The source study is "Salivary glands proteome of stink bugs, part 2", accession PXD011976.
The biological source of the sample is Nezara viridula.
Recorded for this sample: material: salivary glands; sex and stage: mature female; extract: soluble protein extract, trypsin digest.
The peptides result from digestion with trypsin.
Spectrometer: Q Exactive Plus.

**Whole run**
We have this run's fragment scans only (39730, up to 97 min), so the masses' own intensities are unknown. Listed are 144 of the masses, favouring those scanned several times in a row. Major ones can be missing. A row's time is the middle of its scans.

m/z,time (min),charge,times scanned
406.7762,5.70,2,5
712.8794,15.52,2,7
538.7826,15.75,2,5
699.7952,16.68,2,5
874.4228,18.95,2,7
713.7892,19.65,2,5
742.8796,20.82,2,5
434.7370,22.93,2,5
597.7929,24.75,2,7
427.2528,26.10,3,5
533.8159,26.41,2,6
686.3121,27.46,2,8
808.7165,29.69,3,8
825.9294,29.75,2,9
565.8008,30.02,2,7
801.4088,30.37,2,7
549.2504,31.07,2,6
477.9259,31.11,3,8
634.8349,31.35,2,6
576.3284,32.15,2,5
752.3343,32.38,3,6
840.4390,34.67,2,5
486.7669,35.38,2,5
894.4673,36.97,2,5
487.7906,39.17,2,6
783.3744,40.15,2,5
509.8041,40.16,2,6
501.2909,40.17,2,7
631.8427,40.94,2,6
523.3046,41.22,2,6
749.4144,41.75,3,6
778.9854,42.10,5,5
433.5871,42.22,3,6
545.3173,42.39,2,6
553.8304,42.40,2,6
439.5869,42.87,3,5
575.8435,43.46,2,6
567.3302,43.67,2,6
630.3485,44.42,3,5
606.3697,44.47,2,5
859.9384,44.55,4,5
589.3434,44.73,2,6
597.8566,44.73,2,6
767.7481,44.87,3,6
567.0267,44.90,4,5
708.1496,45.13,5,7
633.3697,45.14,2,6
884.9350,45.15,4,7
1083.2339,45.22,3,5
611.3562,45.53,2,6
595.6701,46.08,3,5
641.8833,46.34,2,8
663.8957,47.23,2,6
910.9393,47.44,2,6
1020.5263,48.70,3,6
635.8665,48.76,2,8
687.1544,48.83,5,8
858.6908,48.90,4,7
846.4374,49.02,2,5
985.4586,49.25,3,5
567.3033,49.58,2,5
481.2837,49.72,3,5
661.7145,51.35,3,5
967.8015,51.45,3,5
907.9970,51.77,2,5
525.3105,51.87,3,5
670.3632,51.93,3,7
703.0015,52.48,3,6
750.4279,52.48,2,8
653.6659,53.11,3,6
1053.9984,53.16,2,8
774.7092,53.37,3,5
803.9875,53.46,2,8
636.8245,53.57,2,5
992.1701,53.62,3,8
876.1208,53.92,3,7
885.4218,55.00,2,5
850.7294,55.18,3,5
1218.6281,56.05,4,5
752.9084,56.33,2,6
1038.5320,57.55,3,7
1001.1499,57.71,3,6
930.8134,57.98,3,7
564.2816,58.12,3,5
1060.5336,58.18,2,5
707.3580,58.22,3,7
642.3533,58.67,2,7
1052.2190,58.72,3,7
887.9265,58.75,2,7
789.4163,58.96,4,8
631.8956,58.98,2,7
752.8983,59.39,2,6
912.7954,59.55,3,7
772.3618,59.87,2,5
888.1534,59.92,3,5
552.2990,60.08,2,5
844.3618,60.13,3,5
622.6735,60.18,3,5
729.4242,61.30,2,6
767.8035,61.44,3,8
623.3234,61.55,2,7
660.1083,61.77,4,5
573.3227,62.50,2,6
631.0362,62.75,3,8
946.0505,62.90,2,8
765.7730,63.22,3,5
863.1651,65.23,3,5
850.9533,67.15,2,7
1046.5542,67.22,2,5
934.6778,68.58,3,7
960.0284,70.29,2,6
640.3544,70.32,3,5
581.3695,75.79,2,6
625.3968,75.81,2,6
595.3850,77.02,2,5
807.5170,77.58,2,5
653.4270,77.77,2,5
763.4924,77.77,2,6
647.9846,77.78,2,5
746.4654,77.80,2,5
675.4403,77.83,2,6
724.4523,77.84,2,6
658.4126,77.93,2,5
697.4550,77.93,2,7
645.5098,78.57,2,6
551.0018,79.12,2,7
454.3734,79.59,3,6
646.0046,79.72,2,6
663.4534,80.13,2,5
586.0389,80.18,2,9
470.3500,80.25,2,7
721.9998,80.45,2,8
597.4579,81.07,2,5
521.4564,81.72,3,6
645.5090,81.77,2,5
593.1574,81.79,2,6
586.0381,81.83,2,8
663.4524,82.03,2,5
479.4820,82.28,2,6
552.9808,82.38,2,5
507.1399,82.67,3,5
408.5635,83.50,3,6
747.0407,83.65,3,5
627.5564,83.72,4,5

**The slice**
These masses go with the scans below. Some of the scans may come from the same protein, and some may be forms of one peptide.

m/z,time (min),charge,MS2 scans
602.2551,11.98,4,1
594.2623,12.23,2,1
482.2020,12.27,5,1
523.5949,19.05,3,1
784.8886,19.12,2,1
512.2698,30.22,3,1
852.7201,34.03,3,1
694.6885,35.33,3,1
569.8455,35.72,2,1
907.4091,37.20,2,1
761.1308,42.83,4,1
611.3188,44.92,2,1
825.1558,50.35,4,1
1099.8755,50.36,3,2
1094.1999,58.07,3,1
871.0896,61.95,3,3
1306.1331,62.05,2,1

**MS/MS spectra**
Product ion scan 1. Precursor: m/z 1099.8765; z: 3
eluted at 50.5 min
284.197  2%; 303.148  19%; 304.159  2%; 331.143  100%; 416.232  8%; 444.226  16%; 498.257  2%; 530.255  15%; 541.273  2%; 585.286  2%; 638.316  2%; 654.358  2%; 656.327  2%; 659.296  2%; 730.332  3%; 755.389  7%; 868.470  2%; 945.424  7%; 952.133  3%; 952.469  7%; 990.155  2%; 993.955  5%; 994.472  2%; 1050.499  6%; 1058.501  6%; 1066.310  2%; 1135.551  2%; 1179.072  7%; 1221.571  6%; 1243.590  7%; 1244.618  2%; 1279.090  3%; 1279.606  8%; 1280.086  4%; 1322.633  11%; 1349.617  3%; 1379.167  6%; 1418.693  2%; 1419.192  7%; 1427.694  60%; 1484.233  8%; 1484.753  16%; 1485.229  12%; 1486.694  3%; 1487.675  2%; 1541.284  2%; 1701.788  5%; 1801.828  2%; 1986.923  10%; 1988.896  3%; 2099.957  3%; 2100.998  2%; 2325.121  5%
Candidates: {"C(+57.02)GILPISAESAVIGEVSQHQYLGSAAEPEER": 0.99}
Explained peaks: 284.197 internal GIL, 303.148 a3+, 304.159 y2+, 331.143 b3+, 416.232 a4+, 444.226 b4+, 498.257 internal PISAE, 530.255 y4+, 541.273 b5+, 585.286 internal PISAES, 654.358 b6+, 659.296 y5+, 730.332 y6+, 945.424 y9+, 993.955 y18++, 1050.499 y19++, 1058.501 y10+, 1135.551 y21++, 1179.072 y22++, 1221.571 y11+, 1243.590 y23++, 1279.090 y24++, 1322.633 y25++, 1349.617 y12+, 1379.167 y26++, 1418.693 y27-H2O++, 1419.192 y27-NH3++, 1427.694 y27++, 1484.233 y28++, 1486.694 y13+, 1701.788 y15+, 1986.923 y18+

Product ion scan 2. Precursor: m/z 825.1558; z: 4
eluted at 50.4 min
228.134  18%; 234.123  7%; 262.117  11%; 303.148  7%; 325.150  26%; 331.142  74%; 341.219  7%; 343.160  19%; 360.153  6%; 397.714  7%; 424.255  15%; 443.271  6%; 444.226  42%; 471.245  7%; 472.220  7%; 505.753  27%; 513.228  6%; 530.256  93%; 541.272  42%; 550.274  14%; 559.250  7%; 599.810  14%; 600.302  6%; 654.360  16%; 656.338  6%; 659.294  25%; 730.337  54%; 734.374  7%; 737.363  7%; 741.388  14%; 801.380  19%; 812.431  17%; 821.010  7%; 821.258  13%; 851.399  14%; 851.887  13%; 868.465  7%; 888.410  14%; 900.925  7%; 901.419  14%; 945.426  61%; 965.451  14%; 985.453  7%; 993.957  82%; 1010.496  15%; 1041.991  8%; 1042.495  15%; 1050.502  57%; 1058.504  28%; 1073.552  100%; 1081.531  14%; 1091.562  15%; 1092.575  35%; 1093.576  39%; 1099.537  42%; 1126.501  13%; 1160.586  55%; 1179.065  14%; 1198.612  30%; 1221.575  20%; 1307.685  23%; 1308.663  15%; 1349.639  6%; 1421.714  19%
Same neutral mass as scan 1, in a different charge state and at about the same time. Recurring here: scan 1's y6+, y9+, y10+, y11+, y12+, y18++, y19++ and y22++.
Candidates: {"C(+57.02)GILPISAESAVIGEVSQHQYLGSAAEPEER": 0.99}
Explained peaks: 303.148 a3+, 331.142 b3+, 341.219 internal AVIG, 444.226 b4+, 513.228 y4-NH3+, 530.256 y4+, 541.272 b5+, 654.360 b6+, 659.294 y5+, 730.337 y6+, 741.388 b7+, 801.380 y7+, 812.431 b8+, 851.399 y15++, 888.410 y8+, 900.925 y16++, 901.419 y16++ iso1, 945.426 y9+, 965.451 y17++, 985.453 y18-NH3++, 993.957 y18++, 1010.496 b10-H2O+, 1041.991 y19-NH3++, 1042.495 y19-NH3++ iso1, 1050.502 y19++, 1058.504 y10+, 1081.531 b11-H2O+, 1099.537 b11+, 1179.065 y22++, 1198.612 b12+, 1221.575 y11+, 1349.639 y12+

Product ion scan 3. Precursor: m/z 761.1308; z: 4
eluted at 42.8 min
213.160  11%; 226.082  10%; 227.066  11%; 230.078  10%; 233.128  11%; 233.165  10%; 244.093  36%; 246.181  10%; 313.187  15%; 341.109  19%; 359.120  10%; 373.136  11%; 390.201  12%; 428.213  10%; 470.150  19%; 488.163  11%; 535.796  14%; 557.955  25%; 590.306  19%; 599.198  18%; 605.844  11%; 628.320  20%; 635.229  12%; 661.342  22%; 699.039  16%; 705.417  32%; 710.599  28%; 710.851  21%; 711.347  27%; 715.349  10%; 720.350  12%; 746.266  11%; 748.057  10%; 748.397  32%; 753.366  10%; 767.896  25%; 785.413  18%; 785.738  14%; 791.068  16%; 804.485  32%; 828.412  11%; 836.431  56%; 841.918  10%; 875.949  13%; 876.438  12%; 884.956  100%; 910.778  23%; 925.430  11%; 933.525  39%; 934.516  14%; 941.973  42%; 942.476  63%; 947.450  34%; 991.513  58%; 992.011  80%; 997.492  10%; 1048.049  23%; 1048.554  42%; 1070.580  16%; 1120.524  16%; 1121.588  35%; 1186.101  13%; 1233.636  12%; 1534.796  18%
Candidates: {"LAQDNEEFIVNPHGLMYHEVTASSLVK": 0.99}
Explained peaks: 213.160 internal IV, 230.078 internal DN, 244.093 internal QD, 246.181 y2+, 313.187 b3+, 341.109 internal DNE-H2O, 359.120 internal DNE, 373.136 internal NEE, 390.201 internal EFI, 428.213 b4+, 488.163 internal DNEE, 535.796 y10++, 557.955 y15+++, 590.306 y16+++, 628.320 y17+++, 661.342 y18+++, 699.039 y19+++, 705.417 y7+, 748.057 y20+++, 767.896 y14++, 791.068 y21+++, 804.485 y8+, 836.431 y15++, 875.949 y16-H2O++, 876.438 y16-NH3++, 884.956 y16++, 933.525 y9+, 941.973 y17++, 942.476 y17++ iso1, 991.513 y18++, 992.011 y18++ iso1, 1048.049 y19++, 1048.554 y19++ iso1, 1070.580 y10+, 1121.588 y20++, 1186.101 y21++, 1233.636 y11+, 1534.796 y14+

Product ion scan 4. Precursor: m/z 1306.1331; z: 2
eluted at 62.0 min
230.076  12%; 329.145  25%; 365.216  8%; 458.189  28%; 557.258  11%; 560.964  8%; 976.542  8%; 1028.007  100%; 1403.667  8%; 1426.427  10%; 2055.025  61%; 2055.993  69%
Candidates: {"NDVEVPPAVSSLGYLLEEEEMYK": 0.60}
Explained peaks: 230.076 b2+, 329.145 b3+, 365.216 internal VPPA, 458.189 b4+, 557.258 b5+, 1028.007 y18++, 1403.667 y11+, 2055.025 y18+

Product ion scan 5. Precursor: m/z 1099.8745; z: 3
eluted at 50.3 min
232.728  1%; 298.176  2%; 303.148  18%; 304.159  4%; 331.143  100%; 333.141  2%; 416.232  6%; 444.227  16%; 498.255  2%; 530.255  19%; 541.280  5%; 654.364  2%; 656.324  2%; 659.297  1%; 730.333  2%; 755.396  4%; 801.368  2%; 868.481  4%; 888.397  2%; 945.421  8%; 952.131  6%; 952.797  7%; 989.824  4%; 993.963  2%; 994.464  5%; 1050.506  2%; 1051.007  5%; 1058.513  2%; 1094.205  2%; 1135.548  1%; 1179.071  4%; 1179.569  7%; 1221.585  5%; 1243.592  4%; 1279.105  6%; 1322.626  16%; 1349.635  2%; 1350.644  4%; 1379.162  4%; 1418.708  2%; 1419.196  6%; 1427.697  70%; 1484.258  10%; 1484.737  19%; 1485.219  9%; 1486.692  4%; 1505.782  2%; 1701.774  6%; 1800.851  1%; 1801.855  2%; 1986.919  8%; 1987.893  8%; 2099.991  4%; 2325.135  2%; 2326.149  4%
The same precursor as scan 1 and at about the same time. Recurring here: that scan's y21++, y22++, y23++, y24++, y25++, y26++, y27++ and y28++.
Candidates: {"C(+57.02)GILPISAESAVIGEVSQHQYLGSAAEPEER": 0.99}
Explained peaks: 298.176 internal PIS, 303.148 a3+, 304.159 y2+, 331.143 b3+, 416.232 a4+, 444.227 b4+, 498.255 internal PISAE, 530.255 y4+, 541.280 b5+, 654.364 b6+, 659.297 y5+, 730.333 y6+, 801.368 y7+, 888.397 y8+, 945.421 y9+, 989.824 y28+++, 993.963 y18++, 994.464 y18++ iso1, 1050.506 y19++, 1051.007 y19++ iso1, 1058.513 y10+, 1094.205 precursor-NH3+++, 1135.548 y21++, 1179.071 y22++, 1179.569 y22++ iso1, 1221.585 y11+, 1243.592 y23++, 1279.105 y24++, 1322.626 y25++, 1349.635 y12+, 1379.162 y26++, 1418.708 y27-H2O++, 1419.196 y27-NH3++, 1427.697 y27++, 1484.258 y28++, 1486.692 y13+, 1701.774 y15+, 1800.851 y16+, 1801.855 y16+ iso1, 1986.919 y18+, 2099.991 y19+

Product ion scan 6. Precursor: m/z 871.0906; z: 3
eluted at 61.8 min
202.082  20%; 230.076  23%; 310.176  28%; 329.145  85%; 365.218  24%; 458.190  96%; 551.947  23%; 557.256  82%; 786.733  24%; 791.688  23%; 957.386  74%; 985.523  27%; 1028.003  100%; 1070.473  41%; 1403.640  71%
Candidates: {"NDVEVPPAVSSLGYLLEEEEMYK": 0.90}
Explained peaks: 202.082 a2+, 230.076 b2+, 310.176 y2+, 329.145 b3+, 365.218 internal VPPA, 458.190 b4+, 557.256 b5+, 957.386 y7+, 1028.003 y18++, 1070.473 y8+, 1403.640 y11+

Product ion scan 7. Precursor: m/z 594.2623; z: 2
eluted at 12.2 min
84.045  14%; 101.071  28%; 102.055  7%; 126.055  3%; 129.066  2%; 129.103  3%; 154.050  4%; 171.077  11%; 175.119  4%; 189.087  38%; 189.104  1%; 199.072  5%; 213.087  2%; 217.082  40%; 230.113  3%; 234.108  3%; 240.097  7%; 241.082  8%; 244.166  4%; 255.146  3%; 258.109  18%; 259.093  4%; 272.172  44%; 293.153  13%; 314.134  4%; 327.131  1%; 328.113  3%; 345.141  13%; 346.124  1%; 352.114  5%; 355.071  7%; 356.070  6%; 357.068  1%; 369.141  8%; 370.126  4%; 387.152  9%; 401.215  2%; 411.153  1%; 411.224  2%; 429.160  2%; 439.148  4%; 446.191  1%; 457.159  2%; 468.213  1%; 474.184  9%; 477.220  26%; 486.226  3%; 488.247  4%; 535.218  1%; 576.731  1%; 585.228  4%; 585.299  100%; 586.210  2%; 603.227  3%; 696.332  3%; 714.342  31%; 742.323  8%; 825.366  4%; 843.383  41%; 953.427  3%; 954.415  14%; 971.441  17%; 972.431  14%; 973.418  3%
Candidates: {"SEQEEPSEPR": 0.99}
Explained peaks: 84.045 imm(E-H2O), 101.071 imm(Q), 102.055 imm(E), 175.119 y1+, 189.087 a2+, 199.072 b2-H2O+, 217.082 b2+, 230.113 internal EQ-CO, 240.097 internal EQ-H2O, 241.082 internal EE-H2O, 255.146 y2-NH3+, 258.109 internal EQ, 259.093 internal EE, 272.172 y2+, 293.153 y5++, 314.134 internal EPS, 327.131 b3-H2O+, 328.113 b3-NH3+, 345.141 b3+, 369.141 internal EQE-H2O, 387.152 internal EQE, 401.215 y3+, 446.191 a4+, 457.159 b4-NH3+, 474.184 b4+, 477.220 y8-H2O++, 486.226 y8++, 488.247 y4+, 585.299 y5+, 603.227 b5+, 696.332 y6-H2O+, 714.342 y6+, 843.383 y7+, 953.427 y8-H2O+, 954.415 y8-NH3+, 971.441 y8+

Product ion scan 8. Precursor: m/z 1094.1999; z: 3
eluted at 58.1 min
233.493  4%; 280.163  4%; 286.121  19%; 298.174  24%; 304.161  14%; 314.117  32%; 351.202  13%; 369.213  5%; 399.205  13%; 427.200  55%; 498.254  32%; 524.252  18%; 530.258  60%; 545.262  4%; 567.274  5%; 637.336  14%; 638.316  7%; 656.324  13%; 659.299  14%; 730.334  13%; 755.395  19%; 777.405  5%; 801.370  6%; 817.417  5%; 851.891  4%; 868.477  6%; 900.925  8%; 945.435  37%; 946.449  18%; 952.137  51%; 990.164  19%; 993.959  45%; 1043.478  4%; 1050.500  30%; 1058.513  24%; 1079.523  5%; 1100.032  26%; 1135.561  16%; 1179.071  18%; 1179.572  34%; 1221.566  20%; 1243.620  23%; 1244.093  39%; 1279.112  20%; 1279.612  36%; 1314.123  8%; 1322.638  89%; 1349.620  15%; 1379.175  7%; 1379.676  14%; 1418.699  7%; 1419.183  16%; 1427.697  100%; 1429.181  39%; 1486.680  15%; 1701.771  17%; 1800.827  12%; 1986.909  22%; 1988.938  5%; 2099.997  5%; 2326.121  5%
Compared with scan 2, the neutral mass is about 17.02 Da lighter. Shared peaks include scan 2's y9+, y10+, y11+, y12+, y16++, y18++, y19++ and y22++. Shifted by that mass: that scan's b4+ to 427.200, b5+ to 524.252, b6+ to 637.336.
Candidates: {"C(+39.99)GILPISAESAVIGEVSQHQYLGSAAEPEER": 0.70}
Explained peaks: 280.163 internal PIS-H2O, 286.121 a3+, 298.174 internal PIS, 304.161 y2+, 314.117 b3+, 369.213 internal PISA, 399.205 a4+, 427.200 b4+, 498.254 internal PISAE, 524.252 b5+, 530.258 y4+, 637.336 b6+, 659.299 y5+, 730.334 y6+, 777.405 b8-H2O+, 801.370 y7+, 900.925 y16++, 945.435 y9+, 993.959 y18++, 1050.500 y19++, 1058.513 y10+, 1100.032 y20++, 1135.561 y21++, 1179.071 y22++, 1179.572 y22++ iso1, 1221.566 y11+, 1279.112 y24++, 1279.612 y24++ iso1, 1314.123 y25-NH3++, 1322.638 y25++, 1349.620 y12+, 1379.175 y26++, 1379.676 y26++ iso1, 1418.699 y27-H2O++, 1419.183 y27-NH3++, 1427.697 y27++, 1486.680 y13+, 1701.771 y15+, 1800.827 y16+, 1986.909 y18+, 2099.997 y19+

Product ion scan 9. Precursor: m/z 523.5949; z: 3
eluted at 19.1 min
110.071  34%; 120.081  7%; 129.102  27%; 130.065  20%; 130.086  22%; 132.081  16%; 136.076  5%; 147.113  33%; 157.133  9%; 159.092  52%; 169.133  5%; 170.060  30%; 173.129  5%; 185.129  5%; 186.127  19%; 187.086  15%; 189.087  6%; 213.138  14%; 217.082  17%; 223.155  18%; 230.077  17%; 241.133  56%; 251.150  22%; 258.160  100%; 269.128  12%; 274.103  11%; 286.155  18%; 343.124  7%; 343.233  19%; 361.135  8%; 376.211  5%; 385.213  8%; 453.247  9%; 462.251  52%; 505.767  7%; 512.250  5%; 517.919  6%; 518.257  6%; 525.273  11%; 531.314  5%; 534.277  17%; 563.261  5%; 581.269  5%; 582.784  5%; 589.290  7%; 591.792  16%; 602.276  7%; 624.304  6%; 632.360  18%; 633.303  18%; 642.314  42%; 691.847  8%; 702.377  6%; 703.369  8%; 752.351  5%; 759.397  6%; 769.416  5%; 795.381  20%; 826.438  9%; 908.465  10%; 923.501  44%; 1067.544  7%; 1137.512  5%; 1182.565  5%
Candidates: {"WVTDGSPGHTSTPVK": 0.99}
Explained peaks: 110.071 imm(H), 129.102 y1-H2O+, 130.086 y1-NH3+, 147.113 y1+, 159.092 imm(W), 189.087 internal TS, 217.082 internal TD, 258.160 a2+, 274.103 internal TDG, 286.155 b2+, 343.233 y3+, 361.135 internal TDGS, 376.211 y7-H2O++, 385.213 y7++, 453.247 y9-H2O++, 462.251 y9++, 505.767 y10++, 517.919 precursor-NH3+++, 518.257 precursor-NH3+++ iso1, 525.273 y11-H2O++, 531.314 y5+, 534.277 y11++, 581.269 internal PGHTST, 582.784 y12-H2O++, 591.792 y12++, 632.360 y6+, 633.303 y13-H2O++, 642.314 y13++, 691.847 y14++, 769.416 y7+, 826.438 y8+, 923.501 y9+, 1067.544 y11+, 1182.565 y12+

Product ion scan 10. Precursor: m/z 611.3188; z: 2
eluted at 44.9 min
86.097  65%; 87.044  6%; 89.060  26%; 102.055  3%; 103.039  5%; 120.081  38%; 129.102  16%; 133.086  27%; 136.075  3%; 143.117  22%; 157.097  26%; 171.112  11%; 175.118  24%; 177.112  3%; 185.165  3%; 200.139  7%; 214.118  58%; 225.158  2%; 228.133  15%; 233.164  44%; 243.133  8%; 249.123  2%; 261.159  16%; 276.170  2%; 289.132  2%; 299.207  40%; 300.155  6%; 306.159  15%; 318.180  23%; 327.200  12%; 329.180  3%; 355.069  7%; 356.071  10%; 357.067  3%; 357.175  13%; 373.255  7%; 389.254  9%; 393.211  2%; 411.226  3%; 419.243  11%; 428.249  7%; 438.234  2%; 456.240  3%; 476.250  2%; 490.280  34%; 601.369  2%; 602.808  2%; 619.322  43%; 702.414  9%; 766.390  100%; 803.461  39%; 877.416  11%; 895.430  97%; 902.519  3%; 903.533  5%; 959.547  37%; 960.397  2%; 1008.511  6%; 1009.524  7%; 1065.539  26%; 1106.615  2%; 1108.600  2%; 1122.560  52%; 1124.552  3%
Candidates: {"VGGLEFEALMR": 0.99}
Explained peaks: 86.097 imm(L/I), 102.055 imm(E), 120.081 imm(F), 129.102 a2+, 143.117 internal GL-CO, 157.097 b2+, 171.112 internal GL, 175.118 y1+, 214.118 b3+, 228.133 internal GGL, 243.133 internal LE, 289.132 y2-NH3+, 299.207 a4+, 300.155 internal GLE, 306.159 y2+, 327.200 b4+, 357.175 internal GGLE, 419.243 y3+, 428.249 a5+, 438.234 b5-H2O+, 456.240 b5+, 490.280 y4+, 602.808 precursor-NH3++, 619.322 y5+, 766.390 y6+, 877.416 y7-H2O+, 895.430 y7+, 1008.511 y8+, 1065.539 y9+, 1122.560 y10+
Probable second peptide in the scan: LFGVTTLDVVR/2 at m/z 610.36, with 261.159 b2+, 318.180 b3+, 373.255 y3+, 601.369 y5+, 702.414 y6+, 803.461 y7+, 959.547 y9+, 1106.615 y10+

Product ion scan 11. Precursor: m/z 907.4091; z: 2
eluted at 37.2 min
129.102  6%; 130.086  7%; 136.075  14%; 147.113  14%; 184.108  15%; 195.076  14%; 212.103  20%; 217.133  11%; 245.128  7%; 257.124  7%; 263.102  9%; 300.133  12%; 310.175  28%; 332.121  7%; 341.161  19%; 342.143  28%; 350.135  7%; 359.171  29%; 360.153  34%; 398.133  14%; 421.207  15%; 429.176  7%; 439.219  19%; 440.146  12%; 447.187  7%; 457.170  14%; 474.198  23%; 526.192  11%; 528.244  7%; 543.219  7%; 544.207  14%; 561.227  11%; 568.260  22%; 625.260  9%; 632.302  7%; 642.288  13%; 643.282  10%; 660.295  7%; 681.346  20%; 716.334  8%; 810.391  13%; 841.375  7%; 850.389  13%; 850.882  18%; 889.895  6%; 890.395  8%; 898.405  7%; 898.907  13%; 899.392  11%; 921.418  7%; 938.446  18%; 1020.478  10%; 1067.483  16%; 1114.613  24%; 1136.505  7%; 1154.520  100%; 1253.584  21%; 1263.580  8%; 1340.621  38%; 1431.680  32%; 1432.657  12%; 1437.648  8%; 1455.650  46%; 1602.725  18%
Candidates: {"NPFDSVSEQELEEYK": 0.99}
Explained peaks: 129.102 y1-H2O+, 130.086 y1-NH3+, 136.075 imm(Y), 147.113 y1+, 184.108 a2+, 195.076 b2-NH3+, 212.103 b2+, 217.133 internal PF-CO, 245.128 internal PF, 263.102 internal FD, 310.175 y2+, 332.121 internal FDS-H2O, 341.161 b3-H2O+, 342.143 b3-NH3+, 350.135 internal FDS, 359.171 b3+, 360.153 internal PFD, 421.207 y3-H2O+, 439.219 y3+, 447.187 internal PFDS, 457.170 b4-NH3+, 474.198 b4+, 543.219 b5-H2O+, 544.207 b5-NH3+, 561.227 b5+, 568.260 y4+, 632.302 a6+, 642.288 b6-H2O+, 660.295 b6+, 681.346 y5+, 810.391 y6+, 841.375 y14-H2O++, 850.389 y14++, 898.405 precursor-H2O++, 898.907 precursor-NH3++, 921.418 y7-NH3+, 938.446 y7+, 1067.483 y8+, 1136.505 y9-H2O+, 1154.520 y9+, 1253.584 y10+, 1340.621 y11+, 1437.648 y12-H2O+, 1455.650 y12+, 1602.725 y13+

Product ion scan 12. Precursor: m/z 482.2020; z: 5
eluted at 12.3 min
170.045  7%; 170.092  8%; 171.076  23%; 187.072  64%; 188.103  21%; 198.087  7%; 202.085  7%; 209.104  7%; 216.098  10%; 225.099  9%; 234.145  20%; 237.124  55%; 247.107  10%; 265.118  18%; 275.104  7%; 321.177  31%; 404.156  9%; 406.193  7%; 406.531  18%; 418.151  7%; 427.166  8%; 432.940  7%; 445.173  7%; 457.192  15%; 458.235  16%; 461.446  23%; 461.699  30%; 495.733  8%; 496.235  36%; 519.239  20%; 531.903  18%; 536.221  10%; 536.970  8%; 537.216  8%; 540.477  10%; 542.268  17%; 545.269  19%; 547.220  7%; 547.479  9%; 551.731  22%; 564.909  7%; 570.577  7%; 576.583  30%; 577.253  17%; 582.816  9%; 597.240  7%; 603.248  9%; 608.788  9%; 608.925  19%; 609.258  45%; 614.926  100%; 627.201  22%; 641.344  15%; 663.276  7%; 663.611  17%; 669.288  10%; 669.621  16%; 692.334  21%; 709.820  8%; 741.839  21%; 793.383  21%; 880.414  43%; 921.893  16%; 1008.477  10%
Candidates: {"GENTYN(+0.98)GDHSDAHQSTFSHSSK": 0.85}
Explained peaks: 187.072 b2+, 188.103 internal NT-CO, 198.087 internal NT-H2O, 209.104 internal AH, 216.098 internal NT, 225.099 internal HS, 234.145 y2+, 237.124 internal TY-CO, 247.107 internal TY-H2O, 265.118 internal TY, 321.177 y3+, 406.193 y11+++, 458.235 y4+, 495.733 y9-H2O++, 496.235 y9-NH3++, 519.239 y14+++, 545.269 y5+, 547.220 b5-H2O+, 576.583 y16+++, 608.788 y11++, 614.926 y17+++, 669.288 y18+++, 669.621 y18+++ iso1, 692.334 y6+, 709.820 y13++, 793.383 y7+, 880.414 y8+, 921.893 y17++, 1008.477 y9+

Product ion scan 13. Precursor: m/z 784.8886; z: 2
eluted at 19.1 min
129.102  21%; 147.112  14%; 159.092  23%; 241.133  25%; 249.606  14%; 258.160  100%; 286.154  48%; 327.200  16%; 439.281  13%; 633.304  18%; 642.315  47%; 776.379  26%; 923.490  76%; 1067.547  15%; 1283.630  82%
The same neutral mass as scan 9, in a different charge state and at about the same time. The peaks in common include that scan's b2+, y1+, y9+, y11+ and y13++.
Candidates: {"WVTDGSPGHTSTPVK": 0.90}
Explained peaks: 129.102 y1-H2O+, 147.112 y1+, 159.092 imm(W), 258.160 a2+, 286.154 b2+, 633.304 y13-H2O++, 642.315 y13++, 776.379 precursor-NH3++, 923.490 y9+, 1067.547 y11+, 1283.630 y13+

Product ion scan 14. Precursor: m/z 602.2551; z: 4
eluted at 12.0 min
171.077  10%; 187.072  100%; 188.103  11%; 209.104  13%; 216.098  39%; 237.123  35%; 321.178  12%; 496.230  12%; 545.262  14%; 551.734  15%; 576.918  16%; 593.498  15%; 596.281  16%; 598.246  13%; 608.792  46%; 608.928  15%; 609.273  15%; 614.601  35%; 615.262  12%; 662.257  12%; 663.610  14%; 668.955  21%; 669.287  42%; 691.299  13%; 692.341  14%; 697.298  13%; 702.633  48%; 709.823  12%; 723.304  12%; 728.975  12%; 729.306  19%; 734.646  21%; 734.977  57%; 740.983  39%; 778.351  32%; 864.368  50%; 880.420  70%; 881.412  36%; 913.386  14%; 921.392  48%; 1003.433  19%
Against scan 12, this peptide measures about 0.98 Da lighter. Shared peaks include scan 12's b2+, y3+, y6+, y8+, y11++ and y13++. Moved by the same mass, divided by the ion's charge: scan 12's y17++ to 921.392, y17+++ to 614.601, y18+++ to 668.955.
Candidates: {"GENTYNGDHSDAHQSTFSHSSK": 0.99}
Explained peaks: 187.072 b2+, 188.103 internal NT-CO, 209.104 internal AH, 216.098 internal NT, 321.178 y3+, 496.230 y9-NH3++, 608.792 y11++, 614.601 y17+++, 668.955 y18+++, 669.287 y18+++ iso1, 692.341 y6+, 702.633 y19+++, 709.823 y13++, 778.351 y14++, 864.368 y16++, 880.420 y8+, 921.392 y17++

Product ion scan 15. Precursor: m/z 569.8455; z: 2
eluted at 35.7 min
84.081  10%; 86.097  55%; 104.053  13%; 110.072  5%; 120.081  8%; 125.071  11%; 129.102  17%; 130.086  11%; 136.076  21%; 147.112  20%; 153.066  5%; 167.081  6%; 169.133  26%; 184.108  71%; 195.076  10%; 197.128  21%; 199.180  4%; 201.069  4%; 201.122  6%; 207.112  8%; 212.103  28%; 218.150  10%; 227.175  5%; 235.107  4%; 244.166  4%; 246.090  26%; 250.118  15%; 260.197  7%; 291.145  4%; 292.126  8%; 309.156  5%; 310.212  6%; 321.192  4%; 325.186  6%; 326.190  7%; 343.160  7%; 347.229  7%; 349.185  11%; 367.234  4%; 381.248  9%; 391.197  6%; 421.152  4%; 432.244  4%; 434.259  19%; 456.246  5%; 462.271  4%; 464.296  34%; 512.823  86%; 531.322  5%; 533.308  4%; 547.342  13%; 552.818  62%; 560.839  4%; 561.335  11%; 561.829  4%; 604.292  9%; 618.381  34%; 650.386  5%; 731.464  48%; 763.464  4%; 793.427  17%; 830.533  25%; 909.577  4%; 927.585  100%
Candidates: {"NPPVLAISSLK": 0.99}
Explained peaks: 84.081 imm(K-NH3), 86.097 imm(L/I), 129.102 y1-H2O+, 130.086 y1-NH3+, 147.112 y1+, 169.133 internal PV-CO, 184.108 a2+, 195.076 b2-NH3+, 197.128 internal PV, 201.122 internal IS, 212.103 b2+, 260.197 y2+, 291.145 b3-H2O+, 292.126 b3-NH3+, 309.156 b3+, 310.212 internal PVL, 347.229 y3+, 381.248 internal PVLA, 391.197 b4-NH3+, 434.259 y4+, 464.296 y9++, 512.823 y10++, 547.342 y5+, 560.839 precursor-H2O++, 561.335 precursor-NH3++, 618.381 y6+, 731.464 y7+, 830.533 y8+, 909.577 y9-H2O+, 927.585 y9+

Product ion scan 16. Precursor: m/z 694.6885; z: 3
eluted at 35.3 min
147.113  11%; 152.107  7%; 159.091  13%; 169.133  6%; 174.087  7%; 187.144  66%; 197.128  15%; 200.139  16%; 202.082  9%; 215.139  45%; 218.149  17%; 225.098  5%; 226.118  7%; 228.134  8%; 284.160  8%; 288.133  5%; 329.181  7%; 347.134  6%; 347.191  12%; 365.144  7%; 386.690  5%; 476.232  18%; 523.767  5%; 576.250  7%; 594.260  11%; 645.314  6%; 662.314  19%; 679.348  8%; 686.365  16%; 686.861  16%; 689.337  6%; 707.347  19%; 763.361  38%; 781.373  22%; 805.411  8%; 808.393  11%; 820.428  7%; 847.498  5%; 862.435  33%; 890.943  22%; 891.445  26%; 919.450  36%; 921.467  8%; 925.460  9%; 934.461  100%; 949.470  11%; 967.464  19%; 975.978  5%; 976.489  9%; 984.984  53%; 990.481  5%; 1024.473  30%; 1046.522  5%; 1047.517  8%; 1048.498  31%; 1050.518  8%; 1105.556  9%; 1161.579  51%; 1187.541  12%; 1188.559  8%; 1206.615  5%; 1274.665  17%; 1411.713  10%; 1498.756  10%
Candidates: {"ITSGPQSHILEGVTWEEAK": 0.99}
Explained peaks: 147.113 y1+, 159.091 imm(W), 187.144 a2+, 197.128 b2-H2O+, 200.139 y2-H2O+, 215.139 b2+, 218.149 y2+, 225.098 internal SH, 226.118 internal PQ, 284.160 b3-H2O+, 288.133 internal TW, 329.181 y3-H2O+, 347.191 y3+, 476.232 y4+, 662.314 y5+, 763.361 y6+, 808.393 b8+, 862.435 y7+, 890.943 y16++, 891.445 y16++ iso1, 919.450 y8+, 921.467 b9+, 925.460 y17-H2O++, 934.461 y17++, 975.978 y18-H2O++, 984.984 y18++, 1048.498 y9+, 1161.579 y10+, 1274.665 y11+, 1411.713 y12+, 1498.756 y13+

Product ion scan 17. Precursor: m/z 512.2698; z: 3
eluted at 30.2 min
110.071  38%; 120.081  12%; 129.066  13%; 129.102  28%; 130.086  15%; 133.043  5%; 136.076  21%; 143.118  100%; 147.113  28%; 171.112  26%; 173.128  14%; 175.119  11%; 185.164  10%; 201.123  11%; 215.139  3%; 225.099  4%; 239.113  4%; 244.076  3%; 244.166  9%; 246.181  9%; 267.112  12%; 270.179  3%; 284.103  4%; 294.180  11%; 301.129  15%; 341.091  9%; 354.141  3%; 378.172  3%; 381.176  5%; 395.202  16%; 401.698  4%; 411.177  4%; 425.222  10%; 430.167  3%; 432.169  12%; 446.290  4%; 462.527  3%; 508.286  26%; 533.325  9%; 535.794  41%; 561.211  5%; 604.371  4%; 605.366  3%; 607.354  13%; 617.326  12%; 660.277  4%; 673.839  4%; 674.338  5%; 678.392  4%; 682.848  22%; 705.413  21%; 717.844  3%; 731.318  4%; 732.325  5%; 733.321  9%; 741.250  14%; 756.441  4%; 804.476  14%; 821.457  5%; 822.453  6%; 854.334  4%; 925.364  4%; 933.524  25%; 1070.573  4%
Relative to scan 3, this peptide measures about 1506.71 Da lighter. Shared peaks include scan 3's y2+, y7+, y8+, y9+, y10+ and y10++.
Candidates: {"GLMYHEVTASSLVK": 0.99}
Explained peaks: 110.071 imm(H), 129.102 y1-H2O+, 130.086 y1-NH3+, 136.076 imm(Y), 143.118 a2+, 147.113 y1+, 171.112 b2+, 173.128 internal VT-CO, 201.123 internal VT, 215.139 y4-NH3++, 246.181 y2+, 301.129 internal YH, 432.169 internal MYH, 446.290 y4+, 533.325 y5+, 535.794 y10++, 561.211 internal MYHE, 604.371 y6+, 617.326 y11++, 673.839 y12-H2O++, 674.338 y12-NH3++, 682.848 y12++, 705.413 y7+, 731.318 b6+, 804.476 y8+, 933.524 y9+, 1070.573 y10+

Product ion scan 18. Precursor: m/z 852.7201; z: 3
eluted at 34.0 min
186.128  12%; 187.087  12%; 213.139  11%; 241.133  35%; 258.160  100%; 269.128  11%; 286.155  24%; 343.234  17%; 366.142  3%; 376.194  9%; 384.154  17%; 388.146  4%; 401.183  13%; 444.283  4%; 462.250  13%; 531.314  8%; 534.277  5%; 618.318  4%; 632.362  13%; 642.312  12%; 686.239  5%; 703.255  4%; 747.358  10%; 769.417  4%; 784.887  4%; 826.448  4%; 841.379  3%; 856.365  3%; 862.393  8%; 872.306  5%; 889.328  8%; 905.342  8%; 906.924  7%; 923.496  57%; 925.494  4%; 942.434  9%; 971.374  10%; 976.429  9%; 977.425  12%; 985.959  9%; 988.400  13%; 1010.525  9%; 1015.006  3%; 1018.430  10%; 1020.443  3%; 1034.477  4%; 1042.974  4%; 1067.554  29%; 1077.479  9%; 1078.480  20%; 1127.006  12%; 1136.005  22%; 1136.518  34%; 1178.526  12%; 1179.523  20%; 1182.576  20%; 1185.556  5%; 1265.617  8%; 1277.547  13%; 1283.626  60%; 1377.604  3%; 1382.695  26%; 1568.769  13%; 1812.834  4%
Relative to scan 9, the neutral mass is about 987.38 Da heavier. Recurring here: scan 9's y7+, y8+, y9+, y9++, y11+, y11++, y12+ and y13++. Shifted by that mass, divided by the ion's charge: that scan's y14++ to 1185.556 (y23++ here).
Candidates: {"WVDANSADEWVTDGSPGHTSTPVK": 0.90}
Explained peaks: 258.160 a2+, 286.155 b2+, 343.234 y3+, 388.146 internal DANS, 401.183 b3+, 444.283 y4+, 462.250 y9++, 531.314 y5+, 534.277 y11++, 632.362 y6+, 642.312 y13++, 769.417 y7+, 784.887 y15++, 826.448 y8+, 906.924 y17++, 923.496 y9+, 942.434 y18++, 971.374 b9-NH3+, 985.959 y19++, 988.400 b9+, 1010.525 y10+, 1034.477 y20-NH3++, 1042.974 y20++, 1067.554 y11+, 1127.006 y22-H2O++, 1136.005 y22++, 1182.576 y12+, 1185.556 y23++, 1265.617 y13-H2O+, 1283.626 y13+, 1382.695 y14+, 1568.769 y15+, 1812.834 y17+

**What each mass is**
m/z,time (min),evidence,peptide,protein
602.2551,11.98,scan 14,GENTYNGDHSDAHQSTFSHSSK,Class II aldolase/adducin N-terminal domain-containing protein (A0A9P0H9I8)
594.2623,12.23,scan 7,SEQEEPSEPR,Class II aldolase/adducin N-terminal domain-containing protein (A0A9P0H9I8)
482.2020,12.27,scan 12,GENTYN(+0.98)GDHSDAHQSTFSHSSK,Class II aldolase/adducin N-terminal domain-containing protein (A0A9P0H9I8)
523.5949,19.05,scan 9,WVTDGSPGHTSTPVK,Class II aldolase/adducin N-terminal domain-containing protein (A0A9P0H9I8)
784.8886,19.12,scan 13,WVTDGSPGHTSTPVK,Class II aldolase/adducin N-terminal domain-containing protein (A0A9P0H9I8)
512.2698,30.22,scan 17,GLMYHEVTASSLVK,Class II aldolase/adducin N-terminal domain-containing protein (A0A9P0H9I8)
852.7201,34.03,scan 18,WVDANSADEWVTDGSPGHTSTPVK,Class II aldolase/adducin N-terminal domain-containing protein (A0A9P0H9I8)
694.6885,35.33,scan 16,ITSGPQSHILEGVTWEEAK,Class II aldolase/adducin N-terminal domain-containing protein (A0A9P0H9I8)
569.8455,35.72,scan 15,NPPVLAISSLK,Class II aldolase/adducin N-terminal domain-containing protein (A0A9P0H9I8)
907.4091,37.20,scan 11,NPFDSVSEQELEEYK,Class II aldolase/adducin N-terminal domain-containing protein (A0A9P0H9I8)
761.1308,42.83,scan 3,LAQDNEEFIVNPHGLMYHEVTASSLVK,Class II aldolase/adducin N-terminal domain-containing protein (A0A9P0H9I8)
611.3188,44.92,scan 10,VGGLEFEALMR,Class II aldolase/adducin N-terminal domain-containing protein (A0A9P0H9I8)
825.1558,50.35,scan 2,C(+57.02)GILPISAESAVIGEVSQHQYLGSAAEPEER,Class II aldolase/adducin N-terminal domain-containing protein (A0A9P0H9I8)
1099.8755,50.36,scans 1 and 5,C(+57.02)GILPISAESAVIGEVSQHQYLGSAAEPEER,Class II aldolase/adducin N-terminal domain-containing protein (A0A9P0H9I8)
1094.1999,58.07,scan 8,C(+39.99)GILPISAESAVIGEVSQHQYLGSAAEPEER (uncertain),"Class II aldolase/adducin N-terminal domain-containing protein (A0A9P0H9I8), if the peptide is right"
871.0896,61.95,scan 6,NDVEVPPAVSSLGYLLEEEEMYK,Class II aldolase/adducin N-terminal domain-containing protein (A0A9P0H9I8)
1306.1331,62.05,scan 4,NDVEVPPAVSSLGYLLEEEEMYK (uncertain),"Class II aldolase/adducin N-terminal domain-containing protein (A0A9P0H9I8), if the peptide is right"

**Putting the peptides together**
- Scans 1, 2, 3, 5, 6, 7, 9, 10, 11, 12, 13, 14, 15, 16, 17 and 18: 12 peptides of Class II aldolase/adducin N-terminal domain-containing protein (NEZAVI_LOCUS7569, A0A9P0H9I8). These scans cover residues 160-186, 229-270, 353-363, 390-412, 455-478, 511-529, 572-586, 623-632 and 690-711 of its 752 residues. Scans 4 and 8 may belong here too.